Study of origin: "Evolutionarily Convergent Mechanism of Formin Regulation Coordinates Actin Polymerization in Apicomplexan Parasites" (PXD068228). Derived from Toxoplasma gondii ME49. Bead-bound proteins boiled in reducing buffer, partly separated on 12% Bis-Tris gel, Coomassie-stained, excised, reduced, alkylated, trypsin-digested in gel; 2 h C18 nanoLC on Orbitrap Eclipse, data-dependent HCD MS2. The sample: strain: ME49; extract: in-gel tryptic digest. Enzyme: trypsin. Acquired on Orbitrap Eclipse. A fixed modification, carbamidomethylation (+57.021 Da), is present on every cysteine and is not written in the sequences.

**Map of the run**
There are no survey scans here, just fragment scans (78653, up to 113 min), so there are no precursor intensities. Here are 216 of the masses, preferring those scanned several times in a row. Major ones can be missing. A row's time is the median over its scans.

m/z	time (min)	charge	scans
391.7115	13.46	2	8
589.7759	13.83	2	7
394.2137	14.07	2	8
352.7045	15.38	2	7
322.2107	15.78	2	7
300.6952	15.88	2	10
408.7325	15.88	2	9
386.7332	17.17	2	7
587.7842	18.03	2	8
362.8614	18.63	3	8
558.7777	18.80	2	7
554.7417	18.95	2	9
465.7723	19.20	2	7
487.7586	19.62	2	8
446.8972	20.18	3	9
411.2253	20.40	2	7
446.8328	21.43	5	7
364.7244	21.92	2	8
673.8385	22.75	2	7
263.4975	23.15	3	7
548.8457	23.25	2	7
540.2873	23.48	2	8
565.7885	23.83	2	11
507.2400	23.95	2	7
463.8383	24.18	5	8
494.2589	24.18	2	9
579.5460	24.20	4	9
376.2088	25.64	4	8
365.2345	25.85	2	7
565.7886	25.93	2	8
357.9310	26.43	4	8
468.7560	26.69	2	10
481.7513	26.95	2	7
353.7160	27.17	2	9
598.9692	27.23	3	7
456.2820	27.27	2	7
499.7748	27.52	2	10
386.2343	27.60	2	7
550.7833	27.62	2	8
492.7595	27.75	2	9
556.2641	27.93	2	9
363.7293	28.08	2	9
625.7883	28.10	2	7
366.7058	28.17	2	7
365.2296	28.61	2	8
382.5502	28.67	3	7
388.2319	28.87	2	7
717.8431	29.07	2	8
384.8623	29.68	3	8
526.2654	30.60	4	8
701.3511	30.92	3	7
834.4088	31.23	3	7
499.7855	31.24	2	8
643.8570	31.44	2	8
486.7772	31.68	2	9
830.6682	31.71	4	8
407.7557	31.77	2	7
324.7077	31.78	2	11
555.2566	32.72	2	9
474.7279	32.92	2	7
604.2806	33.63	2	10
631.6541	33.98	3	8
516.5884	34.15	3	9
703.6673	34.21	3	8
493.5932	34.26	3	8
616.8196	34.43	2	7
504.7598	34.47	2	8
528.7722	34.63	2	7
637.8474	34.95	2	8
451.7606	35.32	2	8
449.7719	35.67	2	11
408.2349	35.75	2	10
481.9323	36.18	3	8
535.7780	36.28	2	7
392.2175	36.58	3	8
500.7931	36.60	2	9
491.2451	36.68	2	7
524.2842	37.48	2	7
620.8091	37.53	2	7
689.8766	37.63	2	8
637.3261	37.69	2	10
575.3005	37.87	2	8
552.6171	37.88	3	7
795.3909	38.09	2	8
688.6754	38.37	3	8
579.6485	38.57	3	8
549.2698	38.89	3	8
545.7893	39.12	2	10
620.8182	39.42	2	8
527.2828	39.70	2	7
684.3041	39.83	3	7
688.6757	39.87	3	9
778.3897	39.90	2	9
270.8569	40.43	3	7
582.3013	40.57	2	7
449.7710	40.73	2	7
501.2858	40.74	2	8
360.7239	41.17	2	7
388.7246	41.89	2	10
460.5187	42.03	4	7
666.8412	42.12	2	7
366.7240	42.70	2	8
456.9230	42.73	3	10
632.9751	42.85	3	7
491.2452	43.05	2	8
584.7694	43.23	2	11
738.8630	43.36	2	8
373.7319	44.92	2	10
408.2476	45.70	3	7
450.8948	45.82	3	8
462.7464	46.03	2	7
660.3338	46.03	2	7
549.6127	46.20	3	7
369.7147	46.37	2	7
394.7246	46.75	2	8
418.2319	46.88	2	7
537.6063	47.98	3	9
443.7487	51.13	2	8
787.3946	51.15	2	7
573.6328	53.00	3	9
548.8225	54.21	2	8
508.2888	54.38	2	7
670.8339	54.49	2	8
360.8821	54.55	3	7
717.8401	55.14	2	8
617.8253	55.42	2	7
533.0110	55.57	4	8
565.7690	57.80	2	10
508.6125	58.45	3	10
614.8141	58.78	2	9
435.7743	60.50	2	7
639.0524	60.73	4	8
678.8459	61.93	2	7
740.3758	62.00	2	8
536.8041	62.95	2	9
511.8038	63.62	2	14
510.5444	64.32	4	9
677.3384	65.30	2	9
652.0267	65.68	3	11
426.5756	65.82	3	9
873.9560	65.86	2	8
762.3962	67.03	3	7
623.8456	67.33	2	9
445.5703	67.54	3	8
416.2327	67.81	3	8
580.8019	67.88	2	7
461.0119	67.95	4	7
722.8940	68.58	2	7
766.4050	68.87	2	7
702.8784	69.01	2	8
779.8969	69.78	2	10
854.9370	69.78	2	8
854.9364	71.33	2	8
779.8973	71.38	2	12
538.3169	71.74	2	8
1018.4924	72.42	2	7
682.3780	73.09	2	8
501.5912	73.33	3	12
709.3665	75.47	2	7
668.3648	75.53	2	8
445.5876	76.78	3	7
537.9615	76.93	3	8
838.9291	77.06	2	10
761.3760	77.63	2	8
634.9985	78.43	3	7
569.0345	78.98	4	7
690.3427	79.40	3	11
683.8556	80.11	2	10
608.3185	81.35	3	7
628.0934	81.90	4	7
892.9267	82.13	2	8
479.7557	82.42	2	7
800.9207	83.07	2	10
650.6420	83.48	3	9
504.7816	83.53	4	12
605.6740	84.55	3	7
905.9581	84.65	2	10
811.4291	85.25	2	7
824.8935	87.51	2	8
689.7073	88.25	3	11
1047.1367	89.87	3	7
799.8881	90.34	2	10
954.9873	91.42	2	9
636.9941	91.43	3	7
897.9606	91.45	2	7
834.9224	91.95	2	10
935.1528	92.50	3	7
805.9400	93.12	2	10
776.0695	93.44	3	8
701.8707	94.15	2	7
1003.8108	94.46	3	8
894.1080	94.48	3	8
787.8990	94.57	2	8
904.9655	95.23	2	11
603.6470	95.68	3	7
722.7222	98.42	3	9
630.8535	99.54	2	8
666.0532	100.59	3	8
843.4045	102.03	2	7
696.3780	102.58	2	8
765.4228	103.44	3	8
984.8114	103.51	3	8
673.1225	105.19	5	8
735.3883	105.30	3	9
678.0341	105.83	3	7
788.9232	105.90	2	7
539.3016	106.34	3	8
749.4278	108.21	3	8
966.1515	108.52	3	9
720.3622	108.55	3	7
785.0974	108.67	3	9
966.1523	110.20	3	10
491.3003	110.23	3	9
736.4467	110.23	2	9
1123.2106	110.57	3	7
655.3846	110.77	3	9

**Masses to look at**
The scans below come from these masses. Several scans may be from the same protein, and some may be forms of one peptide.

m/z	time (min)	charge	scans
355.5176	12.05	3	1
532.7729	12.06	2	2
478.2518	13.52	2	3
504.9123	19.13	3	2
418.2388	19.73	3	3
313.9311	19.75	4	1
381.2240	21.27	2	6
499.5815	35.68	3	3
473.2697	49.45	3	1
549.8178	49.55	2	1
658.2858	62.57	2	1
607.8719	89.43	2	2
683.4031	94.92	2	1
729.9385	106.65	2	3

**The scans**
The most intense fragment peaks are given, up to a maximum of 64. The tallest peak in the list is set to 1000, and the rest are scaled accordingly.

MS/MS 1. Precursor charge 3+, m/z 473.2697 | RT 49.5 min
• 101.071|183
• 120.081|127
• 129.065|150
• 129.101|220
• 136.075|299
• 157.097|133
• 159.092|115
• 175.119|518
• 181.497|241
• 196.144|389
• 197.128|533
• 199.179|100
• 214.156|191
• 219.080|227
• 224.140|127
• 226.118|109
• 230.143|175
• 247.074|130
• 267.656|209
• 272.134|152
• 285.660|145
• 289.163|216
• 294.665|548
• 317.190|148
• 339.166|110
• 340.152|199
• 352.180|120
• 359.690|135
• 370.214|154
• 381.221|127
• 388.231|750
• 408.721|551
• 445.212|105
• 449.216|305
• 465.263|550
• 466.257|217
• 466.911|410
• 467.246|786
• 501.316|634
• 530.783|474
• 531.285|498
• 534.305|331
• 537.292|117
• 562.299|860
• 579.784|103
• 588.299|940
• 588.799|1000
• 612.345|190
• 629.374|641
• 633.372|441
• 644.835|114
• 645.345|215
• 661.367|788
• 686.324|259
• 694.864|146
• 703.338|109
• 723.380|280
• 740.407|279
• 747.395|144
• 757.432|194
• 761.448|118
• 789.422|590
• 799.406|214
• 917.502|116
Best candidate: YRELVQQLVNR
Confidence: 0.99
Alternative assignments: none in contention
From: Uncharacterized protein (TGME49_237180, S8ET73)
Peak labels:
175.119  y1
289.163  y2
388.231  y3
501.316  y4
629.374  y5
757.432  y6
449.216  b3
562.299  b4
661.367  b5
789.422  b6
272.134  y2-17
612.345  y5-17
740.407  y6-17
534.305  a4
633.372  a5
101.071  Imm-Q
136.075  Imm-Y

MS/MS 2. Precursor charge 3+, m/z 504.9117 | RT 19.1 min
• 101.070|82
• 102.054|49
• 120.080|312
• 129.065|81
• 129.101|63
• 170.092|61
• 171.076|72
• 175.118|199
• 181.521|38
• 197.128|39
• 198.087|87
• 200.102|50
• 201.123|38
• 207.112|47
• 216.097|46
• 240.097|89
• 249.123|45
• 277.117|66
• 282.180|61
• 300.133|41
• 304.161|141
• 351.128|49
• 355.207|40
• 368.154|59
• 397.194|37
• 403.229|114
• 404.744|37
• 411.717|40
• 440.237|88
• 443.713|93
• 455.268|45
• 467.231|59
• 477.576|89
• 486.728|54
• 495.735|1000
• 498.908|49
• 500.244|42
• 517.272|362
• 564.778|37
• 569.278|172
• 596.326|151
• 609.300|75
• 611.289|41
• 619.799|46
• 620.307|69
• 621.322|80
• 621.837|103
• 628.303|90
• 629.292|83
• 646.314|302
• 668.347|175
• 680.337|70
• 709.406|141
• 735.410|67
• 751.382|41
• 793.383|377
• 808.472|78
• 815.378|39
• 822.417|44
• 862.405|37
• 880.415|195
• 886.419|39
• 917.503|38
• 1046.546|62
Best candidate: QQQLEAM(+15.99)VEQHR
Confidence: 0.99
Alternative assignments: none in contention
From: Uncharacterized protein (TGME49_237180, S8ET73)
Peak labels:
175.118  y1
440.237  y3
569.278  y4
668.347  y5
815.378  y6
886.419  y7
443.713  y7^2+
564.778  y9^2+
751.382  y6-64
822.417  y7-64
411.717  y7-64^2+
619.799  y10-18^2+
240.097  b2-17
368.154  b3-17
609.300  b5-18
680.337  b6-18
101.070  a1
498.908  precursor-18^3+
102.054  Imm-E
Likely co-fragmented peptide: QSFENVER/2 at m/z 504.74, with b2 216.097, y2 304.161, y3 403.229, y4 517.272, y5 646.314, y6 793.383, y7 880.415

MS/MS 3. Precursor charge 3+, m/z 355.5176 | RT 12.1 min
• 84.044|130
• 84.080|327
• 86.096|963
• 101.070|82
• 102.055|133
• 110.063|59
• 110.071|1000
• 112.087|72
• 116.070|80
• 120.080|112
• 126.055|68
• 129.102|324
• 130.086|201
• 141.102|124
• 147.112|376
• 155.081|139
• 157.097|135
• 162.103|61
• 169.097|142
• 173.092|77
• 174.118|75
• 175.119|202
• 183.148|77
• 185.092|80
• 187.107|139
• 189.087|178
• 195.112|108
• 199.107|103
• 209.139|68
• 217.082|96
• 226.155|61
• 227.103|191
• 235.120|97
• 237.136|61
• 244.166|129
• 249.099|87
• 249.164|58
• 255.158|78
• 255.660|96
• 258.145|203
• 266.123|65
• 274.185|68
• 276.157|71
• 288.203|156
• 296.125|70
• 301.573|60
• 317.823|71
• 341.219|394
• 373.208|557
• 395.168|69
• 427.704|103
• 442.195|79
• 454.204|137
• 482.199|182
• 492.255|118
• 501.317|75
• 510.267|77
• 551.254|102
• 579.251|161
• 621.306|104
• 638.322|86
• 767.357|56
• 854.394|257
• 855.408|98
Best candidate: LPSEQHPEK
Confidence: 0.99
Alternative assignments: none in contention
From: Uncharacterized protein (TGME49_237180, S8ET73)
Peak labels:
147.112  y1
276.157  y2
373.208  y3
187.107  y3^2+
510.267  y4
638.322  y5
854.394  y7
427.704  y7^2+
317.823  y8^3+
129.102  y1-18
130.086  y1-17
258.145  y2-18
492.255  y4-18
183.148  a2
157.097  internal PS-28
185.092  internal PS
189.087  internal SE-28
199.107  internal PE-28
217.082  internal SE
227.103  internal PE
235.120  internal HP
266.123  internal QH
395.168  internal EQH
442.195  internal PSEQ
482.199  internal SEQH
579.251  internal PSEQH
84.044  Imm-E-18
84.080  Imm-K-17
86.096  Imm-L/I
101.070  Imm-Q
102.055  Imm-E
110.071  Imm-H

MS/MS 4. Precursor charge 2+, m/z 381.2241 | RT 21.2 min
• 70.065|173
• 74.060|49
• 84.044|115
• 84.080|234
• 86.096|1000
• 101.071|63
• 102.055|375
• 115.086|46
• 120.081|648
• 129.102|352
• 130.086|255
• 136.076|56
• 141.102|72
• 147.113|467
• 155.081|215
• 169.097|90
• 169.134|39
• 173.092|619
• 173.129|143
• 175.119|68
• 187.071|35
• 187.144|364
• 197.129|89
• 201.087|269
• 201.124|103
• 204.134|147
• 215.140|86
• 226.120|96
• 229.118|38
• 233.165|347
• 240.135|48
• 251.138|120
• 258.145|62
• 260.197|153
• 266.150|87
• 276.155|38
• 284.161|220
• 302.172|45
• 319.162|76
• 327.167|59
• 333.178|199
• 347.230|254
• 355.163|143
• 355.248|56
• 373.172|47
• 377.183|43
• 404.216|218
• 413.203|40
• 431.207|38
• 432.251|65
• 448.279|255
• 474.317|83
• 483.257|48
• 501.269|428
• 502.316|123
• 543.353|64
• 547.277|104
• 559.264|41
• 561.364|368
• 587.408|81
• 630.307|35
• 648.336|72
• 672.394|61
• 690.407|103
Best candidate: AELTSLK
Confidence: 0.99
Alternative assignments: none in contention
From: Uncharacterized protein (TGME49_237180, S8ET73)
Peak labels:
147.113  y1
260.197  y2
347.230  y3
448.279  y4
561.364  y5
690.407  y6
201.087  b2
129.102  y1-18
130.086  y1-17
543.353  y5-18
672.394  y6-18
173.092  a2
284.161  internal LTS-18
302.172  internal LTS
74.060  Imm-T
84.044  Imm-E-18
84.080  Imm-K-17
86.096  Imm-L/I
102.055  Imm-E
Likely co-fragmented peptide: LFPAGEK/2 at m/z 381.21, with y2 276.155, y3 333.178, y4 404.216, y5 501.269, y6 648.336

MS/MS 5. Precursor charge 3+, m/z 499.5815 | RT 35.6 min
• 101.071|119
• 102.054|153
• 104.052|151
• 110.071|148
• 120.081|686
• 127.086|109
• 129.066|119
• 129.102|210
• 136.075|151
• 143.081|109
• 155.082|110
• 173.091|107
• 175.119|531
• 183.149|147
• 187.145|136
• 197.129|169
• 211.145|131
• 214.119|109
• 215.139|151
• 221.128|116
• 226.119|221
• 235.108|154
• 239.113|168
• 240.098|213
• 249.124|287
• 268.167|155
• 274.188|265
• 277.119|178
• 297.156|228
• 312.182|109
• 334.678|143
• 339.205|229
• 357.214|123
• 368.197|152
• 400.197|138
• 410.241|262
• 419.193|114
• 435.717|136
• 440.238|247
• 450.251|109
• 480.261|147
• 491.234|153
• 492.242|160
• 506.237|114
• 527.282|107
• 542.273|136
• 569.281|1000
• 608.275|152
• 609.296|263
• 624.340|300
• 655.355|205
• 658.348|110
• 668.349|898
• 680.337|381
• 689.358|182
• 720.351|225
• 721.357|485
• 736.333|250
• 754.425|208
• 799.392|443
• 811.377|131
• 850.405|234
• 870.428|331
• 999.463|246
Against scan 2, the neutral mass is about 15.99 Da lighter. The peaks in common include scan 2's y1, y3, y4 and y5. Moved by the same mass, divided by the ion's charge: that scan's y6 to 799.392, y7 to 870.428, y7^2+ to 435.717.
Best candidate: QQQLEAMVEQHR
Confidence: 0.99
Alternative assignments: none in contention
From: Uncharacterized protein (TGME49_237180, S8ET73)
Peak labels:
175.119  y1
312.182  y2
440.238  y3
569.281  y4
668.349  y5
334.678  y5^2+
799.392  y6
400.197  y6^2+
870.428  y7
435.717  y7^2+
999.463  y8
491.234  y8-18^2+
239.113  b2-18
240.098  b2-17
480.261  b4-18
609.296  b5-18
680.337  b6-18
811.377  b7-18
101.071  a1
102.054  Imm-E
104.052  Imm-M
110.071  Imm-H

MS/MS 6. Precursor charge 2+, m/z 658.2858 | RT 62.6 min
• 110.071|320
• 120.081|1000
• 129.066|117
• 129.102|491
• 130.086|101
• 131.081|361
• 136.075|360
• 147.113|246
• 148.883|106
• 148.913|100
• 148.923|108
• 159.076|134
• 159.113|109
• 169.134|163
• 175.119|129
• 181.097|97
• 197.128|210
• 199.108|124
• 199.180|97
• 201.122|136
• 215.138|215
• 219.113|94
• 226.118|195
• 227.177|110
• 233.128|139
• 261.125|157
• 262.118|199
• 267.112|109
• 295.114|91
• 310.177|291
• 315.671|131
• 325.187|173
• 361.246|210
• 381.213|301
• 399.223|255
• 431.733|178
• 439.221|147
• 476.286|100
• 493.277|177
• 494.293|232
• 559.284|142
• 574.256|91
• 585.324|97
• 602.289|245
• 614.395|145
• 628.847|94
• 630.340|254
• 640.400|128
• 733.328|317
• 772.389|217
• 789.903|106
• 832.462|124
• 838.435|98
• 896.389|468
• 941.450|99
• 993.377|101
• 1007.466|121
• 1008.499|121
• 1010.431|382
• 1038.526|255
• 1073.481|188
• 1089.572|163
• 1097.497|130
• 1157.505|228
Best candidate: SAFNYMYEYK
Confidence: 0.99
Alternative assignments: none in contention
From: Uncharacterized protein (TGME49_237180, S8ET73)
Peak labels:
147.113  y1
310.177  y2
439.221  y3
602.289  y4
733.328  y5
896.389  y6
1010.431  y7
1157.505  y8
159.076  b2
129.102  y1-18
130.086  y1-17
131.081  a2
120.081  Imm-F
136.075  Imm-Y

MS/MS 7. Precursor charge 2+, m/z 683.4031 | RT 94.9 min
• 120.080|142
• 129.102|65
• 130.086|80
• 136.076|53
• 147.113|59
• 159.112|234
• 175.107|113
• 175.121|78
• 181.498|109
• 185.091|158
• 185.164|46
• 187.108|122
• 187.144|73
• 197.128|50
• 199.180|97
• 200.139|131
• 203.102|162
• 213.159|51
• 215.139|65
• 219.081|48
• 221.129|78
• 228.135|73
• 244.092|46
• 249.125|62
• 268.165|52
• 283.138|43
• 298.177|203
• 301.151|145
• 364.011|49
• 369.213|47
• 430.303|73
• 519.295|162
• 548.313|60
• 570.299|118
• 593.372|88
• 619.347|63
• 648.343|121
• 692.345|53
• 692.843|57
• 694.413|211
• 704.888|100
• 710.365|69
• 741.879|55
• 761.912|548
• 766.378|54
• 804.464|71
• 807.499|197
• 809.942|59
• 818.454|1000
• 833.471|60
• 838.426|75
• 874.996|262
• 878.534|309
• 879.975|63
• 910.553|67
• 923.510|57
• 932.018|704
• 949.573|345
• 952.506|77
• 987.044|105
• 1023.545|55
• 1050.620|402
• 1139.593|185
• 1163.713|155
Best candidate: TTLTAAITYVLAK
Confidence: 0.99
Alternative assignments: none in contention
From: Elongation factor Tu, apicoplast (tufA, Q9TMM9)
Peak labels:
147.113  y1
430.303  y4
593.372  y5
694.413  y6
807.499  y7
878.534  y8
949.573  y9
1050.620  y10
1163.713  y11
203.102  b2
129.102  y1-18
130.086  y1-17
200.139  y2-18
185.091  b2-18
298.177  b3-18
175.107  a2
136.076  Imm-Y

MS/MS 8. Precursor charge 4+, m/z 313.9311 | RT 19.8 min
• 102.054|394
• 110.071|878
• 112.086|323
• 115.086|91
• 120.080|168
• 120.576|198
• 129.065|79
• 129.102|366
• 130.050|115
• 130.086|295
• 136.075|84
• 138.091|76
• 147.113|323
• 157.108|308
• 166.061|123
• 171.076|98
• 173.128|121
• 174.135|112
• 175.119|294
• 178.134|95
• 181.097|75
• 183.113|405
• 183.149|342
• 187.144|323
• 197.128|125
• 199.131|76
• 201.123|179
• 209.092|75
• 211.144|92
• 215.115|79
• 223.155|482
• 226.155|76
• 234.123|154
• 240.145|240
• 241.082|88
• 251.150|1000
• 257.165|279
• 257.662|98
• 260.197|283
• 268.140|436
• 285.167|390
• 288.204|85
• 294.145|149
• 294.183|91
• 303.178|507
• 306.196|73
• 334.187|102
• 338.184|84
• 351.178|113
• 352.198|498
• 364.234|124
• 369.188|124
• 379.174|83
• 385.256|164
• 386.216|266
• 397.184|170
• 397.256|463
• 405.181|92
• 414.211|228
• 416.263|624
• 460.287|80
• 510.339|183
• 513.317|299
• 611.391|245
Best candidate: RQEEVTLHLK
Confidence: 0.99
Alternative assignments: none in contention
From: Uncharacterized protein (TGME49_237180, S8ET73)
Peak labels:
147.113  y1
260.197  y2
397.256  y3
199.131  y3^2+
510.339  y4
611.391  y5
306.196  y5^2+
285.167  b2
414.211  b3
129.102  y1-18
130.086  y1-17
268.140  b2-17
397.184  b3-17
386.216  a3
334.187  internal TLH-18
352.198  internal TLH
364.234  internal LHL
102.054  Imm-E
110.071  Imm-H
112.086  Imm-R-17

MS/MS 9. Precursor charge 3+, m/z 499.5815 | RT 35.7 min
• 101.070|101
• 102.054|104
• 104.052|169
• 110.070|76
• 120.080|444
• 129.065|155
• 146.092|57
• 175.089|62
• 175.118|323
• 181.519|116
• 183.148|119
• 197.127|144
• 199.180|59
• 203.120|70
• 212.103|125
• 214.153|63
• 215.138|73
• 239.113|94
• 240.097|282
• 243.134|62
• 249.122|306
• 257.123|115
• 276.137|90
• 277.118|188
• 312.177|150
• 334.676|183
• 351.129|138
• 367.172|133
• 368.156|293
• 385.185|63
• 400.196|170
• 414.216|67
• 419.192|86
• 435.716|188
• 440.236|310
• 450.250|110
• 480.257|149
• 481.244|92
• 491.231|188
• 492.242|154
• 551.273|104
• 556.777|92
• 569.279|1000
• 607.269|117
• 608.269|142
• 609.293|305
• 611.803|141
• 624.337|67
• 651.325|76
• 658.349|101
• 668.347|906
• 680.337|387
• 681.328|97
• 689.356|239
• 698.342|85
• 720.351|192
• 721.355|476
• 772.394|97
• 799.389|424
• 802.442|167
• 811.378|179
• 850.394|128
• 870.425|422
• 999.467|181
The same precursor as scan 5 and at about the same time. Shared peaks include scan 5's y4, y5, y5^2+, y6, y6^2+, y7, y7^2+ and y8.
Best candidate: QQQLEAMVEQHR
Confidence: 0.99
Alternative assignments: none in contention
From: Uncharacterized protein (TGME49_237180, S8ET73)
Peak labels:
175.118  y1
312.177  y2
440.236  y3
569.279  y4
668.347  y5
334.676  y5^2+
799.389  y6
400.196  y6^2+
870.425  y7
435.716  y7^2+
999.467  y8
556.777  y9^2+
257.123  b2
385.185  b3
698.342  b6
551.273  y4-18
276.137  y4-18^2+
651.325  y5-17
491.231  y8-18^2+
611.803  y10-18^2+
239.113  b2-18
240.097  b2-17
367.172  b3-18
368.156  b3-17
480.257  b4-18
481.244  b4-17
609.293  b5-18
680.337  b6-18
811.378  b7-18
101.070  a1
215.138  internal LE-28
243.134  internal LE
102.054  Imm-E
104.052  Imm-M
110.070  Imm-H

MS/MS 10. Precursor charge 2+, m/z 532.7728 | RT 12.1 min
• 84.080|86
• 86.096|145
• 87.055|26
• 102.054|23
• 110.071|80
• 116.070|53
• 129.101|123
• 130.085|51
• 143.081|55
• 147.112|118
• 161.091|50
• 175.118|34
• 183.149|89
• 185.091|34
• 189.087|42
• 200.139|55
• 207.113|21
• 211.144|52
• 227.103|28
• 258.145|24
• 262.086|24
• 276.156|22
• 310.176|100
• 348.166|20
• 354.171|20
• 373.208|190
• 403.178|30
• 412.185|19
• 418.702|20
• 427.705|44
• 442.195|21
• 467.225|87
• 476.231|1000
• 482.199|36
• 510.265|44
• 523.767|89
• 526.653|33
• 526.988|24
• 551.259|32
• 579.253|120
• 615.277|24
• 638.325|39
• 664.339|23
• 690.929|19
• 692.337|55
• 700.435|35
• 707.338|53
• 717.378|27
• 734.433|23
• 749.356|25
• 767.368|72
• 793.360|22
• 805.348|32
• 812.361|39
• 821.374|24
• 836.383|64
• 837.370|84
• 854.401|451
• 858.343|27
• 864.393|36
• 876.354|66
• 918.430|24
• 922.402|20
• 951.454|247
Same neutral mass as scan 3, at another charge and at about the same time. The peaks in common include that scan's y1, y2, y3, y4, y5, y7 and y7^2+.
Best candidate: LPSEQHPEK
Confidence: 0.99
Alternative assignments: none in contention
From: Uncharacterized protein (TGME49_237180, S8ET73)
Peak labels:
147.112  y1
276.156  y2
373.208  y3
510.265  y4
638.325  y5
767.368  y6
854.401  y7
427.705  y7^2+
951.454  y8
476.231  y8^2+
211.144  b2
692.337  b6
918.430  b8
129.101  y1-18
130.085  y1-17
258.145  y2-18
749.356  y6-18
836.383  y7-18
837.370  y7-17
418.702  y7-18^2+
467.225  y8-18^2+
183.149  a2
664.339  a6
523.767  precursor-18^2+
185.091  internal PS
227.103  internal PE
442.195  internal PSEQ
482.199  internal SEQH
579.253  internal PSEQH
84.080  Imm-K-17
86.096  Imm-L/I
102.054  Imm-E
110.071  Imm-H

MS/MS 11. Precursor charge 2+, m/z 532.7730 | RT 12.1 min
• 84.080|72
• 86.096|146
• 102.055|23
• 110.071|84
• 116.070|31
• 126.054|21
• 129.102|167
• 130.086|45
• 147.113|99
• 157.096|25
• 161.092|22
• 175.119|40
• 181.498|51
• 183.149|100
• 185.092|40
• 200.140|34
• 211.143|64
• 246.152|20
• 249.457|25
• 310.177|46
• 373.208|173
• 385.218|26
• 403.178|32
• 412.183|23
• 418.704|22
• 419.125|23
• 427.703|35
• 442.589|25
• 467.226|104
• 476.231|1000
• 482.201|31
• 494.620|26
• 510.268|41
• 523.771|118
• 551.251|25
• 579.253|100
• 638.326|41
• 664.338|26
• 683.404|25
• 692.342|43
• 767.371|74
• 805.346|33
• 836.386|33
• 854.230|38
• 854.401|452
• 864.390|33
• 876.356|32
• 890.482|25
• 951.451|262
The same precursor as scan 10 and at about the same time. Shared peaks include that scan's y3, y4, y5, y6, y7, y7^2+, y8 and y8^2+.
Best candidate: LPSEQHPEK
Confidence: 0.99
Alternative assignments: none in contention
From: Uncharacterized protein (TGME49_237180, S8ET73)
Peak labels:
147.113  y1
373.208  y3
510.268  y4
638.326  y5
767.371  y6
854.401  y7
427.703  y7^2+
951.451  y8
476.231  y8^2+
211.143  b2
692.342  b6
129.102  y1-18
130.086  y1-17
836.386  y7-18
418.704  y7-18^2+
467.226  y8-18^2+
183.149  a2
664.338  a6
523.771  precursor-18^2+
157.096  internal PS-28
185.092  internal PS
482.201  internal SEQH
579.253  internal PSEQH
84.080  Imm-K-17
86.096  Imm-L/I
102.055  Imm-E
110.071  Imm-H

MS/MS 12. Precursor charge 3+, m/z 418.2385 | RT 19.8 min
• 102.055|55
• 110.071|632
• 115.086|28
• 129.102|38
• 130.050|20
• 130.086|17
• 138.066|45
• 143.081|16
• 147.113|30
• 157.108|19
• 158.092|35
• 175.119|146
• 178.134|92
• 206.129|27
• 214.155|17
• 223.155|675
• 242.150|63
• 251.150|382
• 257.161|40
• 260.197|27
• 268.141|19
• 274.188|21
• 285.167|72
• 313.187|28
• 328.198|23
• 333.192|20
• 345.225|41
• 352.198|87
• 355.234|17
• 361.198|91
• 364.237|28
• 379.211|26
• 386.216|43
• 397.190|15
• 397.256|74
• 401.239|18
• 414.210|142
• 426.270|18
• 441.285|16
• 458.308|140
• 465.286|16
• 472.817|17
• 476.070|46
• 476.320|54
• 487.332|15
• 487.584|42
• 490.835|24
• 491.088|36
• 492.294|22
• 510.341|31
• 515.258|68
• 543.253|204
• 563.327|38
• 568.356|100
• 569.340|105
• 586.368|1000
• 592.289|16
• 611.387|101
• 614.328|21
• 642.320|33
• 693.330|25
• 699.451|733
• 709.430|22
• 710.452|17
Same neutral mass as scan 8, in a different charge state and at about the same time. Shared peaks include scan 8's b2, b3, y1, y2, y3, y4 and y5.
Best candidate: RQEEVTLHLK
Confidence: 0.99
Alternative assignments: none in contention
From: Uncharacterized protein (TGME49_237180, S8ET73)
Peak labels:
147.113  y1
260.197  y2
397.256  y3
510.341  y4
611.387  y5
710.452  y6
285.167  b2
414.210  b3
543.253  b4
642.320  b5
129.102  y1-18
130.086  y1-17
268.141  b2-17
386.216  a3
515.258  a4
614.328  a5
352.198  internal TLH
364.237  internal LHL
102.055  Imm-E
110.071  Imm-H
Likely co-fragmented peptide: HIQLAVR/2 at m/z 418.76, with y1 175.119, b2 251.150, y2 274.188, y3 345.225, b3 379.211, y4 458.308, b4 492.294, b5 563.327, y5 586.368, y6 699.451

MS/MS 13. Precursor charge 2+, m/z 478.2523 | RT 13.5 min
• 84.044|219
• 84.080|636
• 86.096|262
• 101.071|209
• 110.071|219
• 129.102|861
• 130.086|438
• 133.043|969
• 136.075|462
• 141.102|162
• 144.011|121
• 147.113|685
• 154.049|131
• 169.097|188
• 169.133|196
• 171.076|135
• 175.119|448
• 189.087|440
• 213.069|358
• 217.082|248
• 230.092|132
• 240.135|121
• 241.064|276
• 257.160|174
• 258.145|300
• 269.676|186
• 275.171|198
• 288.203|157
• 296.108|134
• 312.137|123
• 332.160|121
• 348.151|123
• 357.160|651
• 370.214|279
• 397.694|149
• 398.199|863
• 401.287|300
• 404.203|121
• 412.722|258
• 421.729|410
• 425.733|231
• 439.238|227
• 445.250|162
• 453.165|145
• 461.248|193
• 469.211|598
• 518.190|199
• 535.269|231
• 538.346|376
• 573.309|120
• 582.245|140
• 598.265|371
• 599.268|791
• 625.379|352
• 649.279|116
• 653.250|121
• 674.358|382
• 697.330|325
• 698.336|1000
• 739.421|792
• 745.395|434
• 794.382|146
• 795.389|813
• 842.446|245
Best candidate: SENSHLLR
Confidence: 0.99
Alternative assignments: none in contention
From: Uncharacterized protein (TGME49_237180, S8ET73)
Peak labels:
175.119  y1
288.203  y2
401.287  y3
538.346  y4
269.676  y4^2+
625.379  y5
739.421  y6
370.214  y6^2+
217.082  b2
425.733  y7-18^2+
189.087  a2
84.044  Imm-E-18
86.096  Imm-L/I
110.071  Imm-H
Likely co-fragmented peptide: CPVCYQK/2 at m/z 477.71, with y1 147.113, y2 275.171, b3 357.160, y4 598.265, y5 697.330, y6 794.382

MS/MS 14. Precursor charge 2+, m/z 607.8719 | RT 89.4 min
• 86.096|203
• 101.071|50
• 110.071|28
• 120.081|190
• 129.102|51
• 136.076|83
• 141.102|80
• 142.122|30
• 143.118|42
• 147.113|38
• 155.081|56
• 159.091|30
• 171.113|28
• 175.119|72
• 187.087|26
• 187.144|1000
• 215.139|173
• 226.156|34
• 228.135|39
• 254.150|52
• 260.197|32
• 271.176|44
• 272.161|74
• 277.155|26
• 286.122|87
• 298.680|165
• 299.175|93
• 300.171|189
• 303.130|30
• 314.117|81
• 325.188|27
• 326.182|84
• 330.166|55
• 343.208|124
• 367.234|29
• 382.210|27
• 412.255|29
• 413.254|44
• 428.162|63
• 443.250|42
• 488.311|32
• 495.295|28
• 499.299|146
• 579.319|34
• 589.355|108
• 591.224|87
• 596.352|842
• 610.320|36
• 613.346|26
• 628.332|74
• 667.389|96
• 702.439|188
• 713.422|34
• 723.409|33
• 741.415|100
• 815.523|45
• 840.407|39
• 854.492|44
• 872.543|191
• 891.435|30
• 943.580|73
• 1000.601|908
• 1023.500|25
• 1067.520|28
Best candidate: TIGAGIITDIIK
Confidence: 0.99
Alternative assignments: none in contention
From: Elongation factor Tu, apicoplast (tufA, Q9TMM9)
Peak labels:
147.113  y1
260.197  y2
488.311  y4
589.355  y5
702.439  y6
815.523  y7
872.543  y8
943.580  y9
1000.601  y10
215.139  b2
272.161  b3
129.102  y1-18
343.208  y6-17^2+
254.150  b3-18
325.188  b4-18
382.210  b5-18
495.295  b6-18
187.144  a2
143.118  internal IG-28
171.113  internal IG
330.166  internal ITD
443.250  internal IITD
86.096  Imm-L/I

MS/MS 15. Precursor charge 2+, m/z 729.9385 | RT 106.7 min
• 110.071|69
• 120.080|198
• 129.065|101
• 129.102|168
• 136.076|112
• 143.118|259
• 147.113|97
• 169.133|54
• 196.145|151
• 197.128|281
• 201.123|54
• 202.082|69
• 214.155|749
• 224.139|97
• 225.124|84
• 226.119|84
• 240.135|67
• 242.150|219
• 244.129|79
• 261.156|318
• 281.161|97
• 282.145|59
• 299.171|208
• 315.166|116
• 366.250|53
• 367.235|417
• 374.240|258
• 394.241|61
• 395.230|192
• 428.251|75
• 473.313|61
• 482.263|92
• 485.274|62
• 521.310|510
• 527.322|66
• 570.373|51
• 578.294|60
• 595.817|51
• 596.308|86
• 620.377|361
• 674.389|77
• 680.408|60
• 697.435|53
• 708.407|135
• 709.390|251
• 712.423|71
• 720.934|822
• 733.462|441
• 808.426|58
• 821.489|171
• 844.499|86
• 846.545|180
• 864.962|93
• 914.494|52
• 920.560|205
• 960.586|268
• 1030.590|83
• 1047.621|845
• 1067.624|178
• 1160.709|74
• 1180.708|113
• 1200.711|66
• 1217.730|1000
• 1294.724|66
Best candidate: QIGISNIIVFLNK
Confidence: 0.99
Alternative assignments: none in contention
From: Elongation factor Tu, apicoplast (tufA, Q9TMM9)
Peak labels:
147.113  y1
261.156  y2
374.240  y3
521.310  y4
620.377  y5
733.462  y6
367.235  y6^2+
846.545  y7
960.586  y8
1047.621  y9
1160.709  y10
1217.730  y11
242.150  b2
299.171  b3
129.102  y1-18
244.129  y2-17
1030.590  y9-17
224.139  b2-18
225.124  b2-17
281.161  b3-18
282.145  b3-17
394.241  b4-18
395.230  b4-17
482.263  b5-17
596.308  b6-17
708.407  b7-18
709.390  b7-17
821.489  b8-18
920.560  b9-18
1067.624  b10-18
1180.708  b11-18
214.155  a2
720.934  precursor-18^2+
201.123  internal IS
202.082  internal SN
315.166  internal ISN
428.251  internal ISNI
473.313  internal IIVF
120.080  Imm-F

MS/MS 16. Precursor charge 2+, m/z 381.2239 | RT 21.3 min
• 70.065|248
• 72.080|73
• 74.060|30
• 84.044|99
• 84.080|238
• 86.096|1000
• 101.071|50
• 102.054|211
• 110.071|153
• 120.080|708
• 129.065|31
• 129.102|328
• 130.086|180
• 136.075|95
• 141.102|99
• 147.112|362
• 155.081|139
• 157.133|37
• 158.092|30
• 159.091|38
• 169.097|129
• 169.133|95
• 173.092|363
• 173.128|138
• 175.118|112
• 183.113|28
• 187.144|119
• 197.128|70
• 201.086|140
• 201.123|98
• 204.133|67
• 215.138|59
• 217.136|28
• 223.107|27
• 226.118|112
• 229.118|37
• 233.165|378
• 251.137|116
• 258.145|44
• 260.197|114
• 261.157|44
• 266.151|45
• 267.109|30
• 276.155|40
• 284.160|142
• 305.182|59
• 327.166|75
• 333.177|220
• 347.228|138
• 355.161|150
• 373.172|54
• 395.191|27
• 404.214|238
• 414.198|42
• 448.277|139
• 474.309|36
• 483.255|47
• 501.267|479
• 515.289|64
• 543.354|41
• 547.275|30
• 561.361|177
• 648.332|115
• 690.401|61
Same precursor as scan 4 and at about the same time. The peaks in common include that scan's b2, y1, y2, y3, y4, y5 and y6.
Best candidate: AELTSLK
Confidence: 0.99
Alternative assignments: none in contention
From: Uncharacterized protein (TGME49_237180, S8ET73)
Peak labels:
147.112  y1
260.197  y2
347.228  y3
448.277  y4
561.361  y5
690.401  y6
201.086  b2
129.102  y1-18
130.086  y1-17
543.354  y5-18
173.092  a2
74.060  Imm-T
84.044  Imm-E-18
84.080  Imm-K-17
86.096  Imm-L/I
102.054  Imm-E
Likely co-fragmented peptide: LFPAGEK/2 at m/z 381.21, with b2 261.157, y2 276.155, y3 333.177, y4 404.214, y5 501.267, y6 648.332

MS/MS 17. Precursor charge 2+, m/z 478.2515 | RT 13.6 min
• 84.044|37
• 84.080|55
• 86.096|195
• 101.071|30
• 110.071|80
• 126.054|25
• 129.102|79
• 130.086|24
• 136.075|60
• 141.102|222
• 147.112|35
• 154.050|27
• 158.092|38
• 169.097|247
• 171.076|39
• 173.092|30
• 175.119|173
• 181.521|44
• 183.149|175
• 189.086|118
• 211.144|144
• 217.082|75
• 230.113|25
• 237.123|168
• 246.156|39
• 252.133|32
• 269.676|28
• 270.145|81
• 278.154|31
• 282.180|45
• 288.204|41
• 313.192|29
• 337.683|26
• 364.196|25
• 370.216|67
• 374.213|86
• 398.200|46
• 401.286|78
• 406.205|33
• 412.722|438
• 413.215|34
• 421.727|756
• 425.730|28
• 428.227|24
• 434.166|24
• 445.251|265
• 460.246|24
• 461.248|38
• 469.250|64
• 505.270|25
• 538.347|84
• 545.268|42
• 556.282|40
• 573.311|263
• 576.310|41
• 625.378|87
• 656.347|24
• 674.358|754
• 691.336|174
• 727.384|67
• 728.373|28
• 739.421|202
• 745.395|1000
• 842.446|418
Same precursor as scan 13 and at about the same time. Shared peaks include scan 13's y1, y2, y3, y4, y4^2+, y5, y6 and y6^2+.
Best candidate: SENSHLLR
Confidence: 0.99
Alternative assignments: none in contention
From: Uncharacterized protein (TGME49_237180, S8ET73)
Peak labels:
175.119  y1
288.204  y2
401.286  y3
538.347  y4
269.676  y4^2+
625.378  y5
313.192  y5^2+
739.421  y6
370.216  y6^2+
217.082  b2
158.092  y1-17
425.730  y7-18^2+
189.086  a2
469.250  precursor-18^2+
84.044  Imm-E-18
86.096  Imm-L/I
110.071  Imm-H
Likely co-fragmented peptide: LPATQAQAR/2 at m/z 478.27, with b2 211.144, y2 246.156, b3 282.180, y3 374.213, y4 445.251, y5 573.311, y6 674.358, y7 745.395, y8 842.446

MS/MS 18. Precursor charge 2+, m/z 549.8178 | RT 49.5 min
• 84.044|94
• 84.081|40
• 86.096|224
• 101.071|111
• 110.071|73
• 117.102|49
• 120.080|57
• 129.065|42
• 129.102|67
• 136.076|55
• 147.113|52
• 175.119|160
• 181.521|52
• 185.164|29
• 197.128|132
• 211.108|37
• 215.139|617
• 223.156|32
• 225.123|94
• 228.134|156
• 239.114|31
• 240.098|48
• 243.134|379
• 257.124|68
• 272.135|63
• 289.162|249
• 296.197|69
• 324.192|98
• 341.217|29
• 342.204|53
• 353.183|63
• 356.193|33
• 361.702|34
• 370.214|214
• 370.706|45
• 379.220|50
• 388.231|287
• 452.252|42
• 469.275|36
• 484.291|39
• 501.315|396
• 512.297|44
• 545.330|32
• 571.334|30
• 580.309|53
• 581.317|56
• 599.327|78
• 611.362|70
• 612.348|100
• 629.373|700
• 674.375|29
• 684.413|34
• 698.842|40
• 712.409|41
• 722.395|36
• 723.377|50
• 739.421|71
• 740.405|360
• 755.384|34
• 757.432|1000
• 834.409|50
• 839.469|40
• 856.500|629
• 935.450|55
Relative to scan 1, this peptide measures about 319.17 Da lighter. Recurring here: that scan's y1, y2, y3, y4, y5 and y6. Shifted by that mass: scan 1's b4 to 243.134 (b2 here), b5 to 342.204 (b3 here).
Best candidate: ELVQQLVNR
Confidence: 0.99
Alternative assignments: none in contention
From: Uncharacterized protein (TGME49_237180, S8ET73)
Peak labels:
175.119  y1
289.162  y2
388.231  y3
501.315  y4
629.373  y5
757.432  y6
379.220  y6^2+
856.500  y7
243.134  b2
342.204  b3
272.135  y2-17
484.291  y4-17
612.348  y5-17
740.405  y6-17
370.706  y6-17^2+
839.469  y7-17
225.123  b2-18
324.192  b3-18
452.252  b4-18
580.309  b5-18
215.139  a2
228.134  internal VQ
257.124  internal QQ
341.217  internal LVQ
356.193  internal VQQ
469.275  internal LVQQ
84.044  Imm-E-18
86.096  Imm-L/I
101.071  Imm-Q

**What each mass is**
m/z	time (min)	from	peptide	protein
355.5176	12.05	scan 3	LPSEQHPEK	Uncharacterized protein (S8ET73)
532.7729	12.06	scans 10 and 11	LPSEQHPEK	Uncharacterized protein (S8ET73)
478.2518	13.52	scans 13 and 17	SENSHLLR	Uncharacterized protein (S8ET73)
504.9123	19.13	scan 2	QQQLEAM(+15.99)VEQHR	Uncharacterized protein (S8ET73)
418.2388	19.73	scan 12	RQEEVTLHLK	Uncharacterized protein (S8ET73)
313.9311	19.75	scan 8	RQEEVTLHLK	Uncharacterized protein (S8ET73)
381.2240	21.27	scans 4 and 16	AELTSLK	Uncharacterized protein (S8ET73)
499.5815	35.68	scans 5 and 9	QQQLEAMVEQHR	Uncharacterized protein (S8ET73)
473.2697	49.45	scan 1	YRELVQQLVNR	Uncharacterized protein (S8ET73)
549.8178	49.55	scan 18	ELVQQLVNR	Uncharacterized protein (S8ET73)
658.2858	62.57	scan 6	SAFNYMYEYK	Uncharacterized protein (S8ET73)
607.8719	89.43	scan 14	TIGAGIITDIIK	tufA
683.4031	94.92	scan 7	TTLTAAITYVLAK	tufA
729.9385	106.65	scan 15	QIGISNIIVFLNK	tufA

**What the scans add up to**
- Scans 1, 2, 3, 4, 5, 6, 8, 9, 10, 11, 12, 13, 16, 17 and 18: 8 peptides of Uncharacterized protein (TGME49_237180, S8ET73). These scans cover residues 54-63, 99-121, 132-138, 154-162, 182-189 and 205-214 of its 255 residues.
- Scans 7, 14 and 15: 3 peptides of Elongation factor Tu, apicoplast (tufA, Q9TMM9). These scans cover residues 26-38, 125-137 and 390-401 of its 401 residues.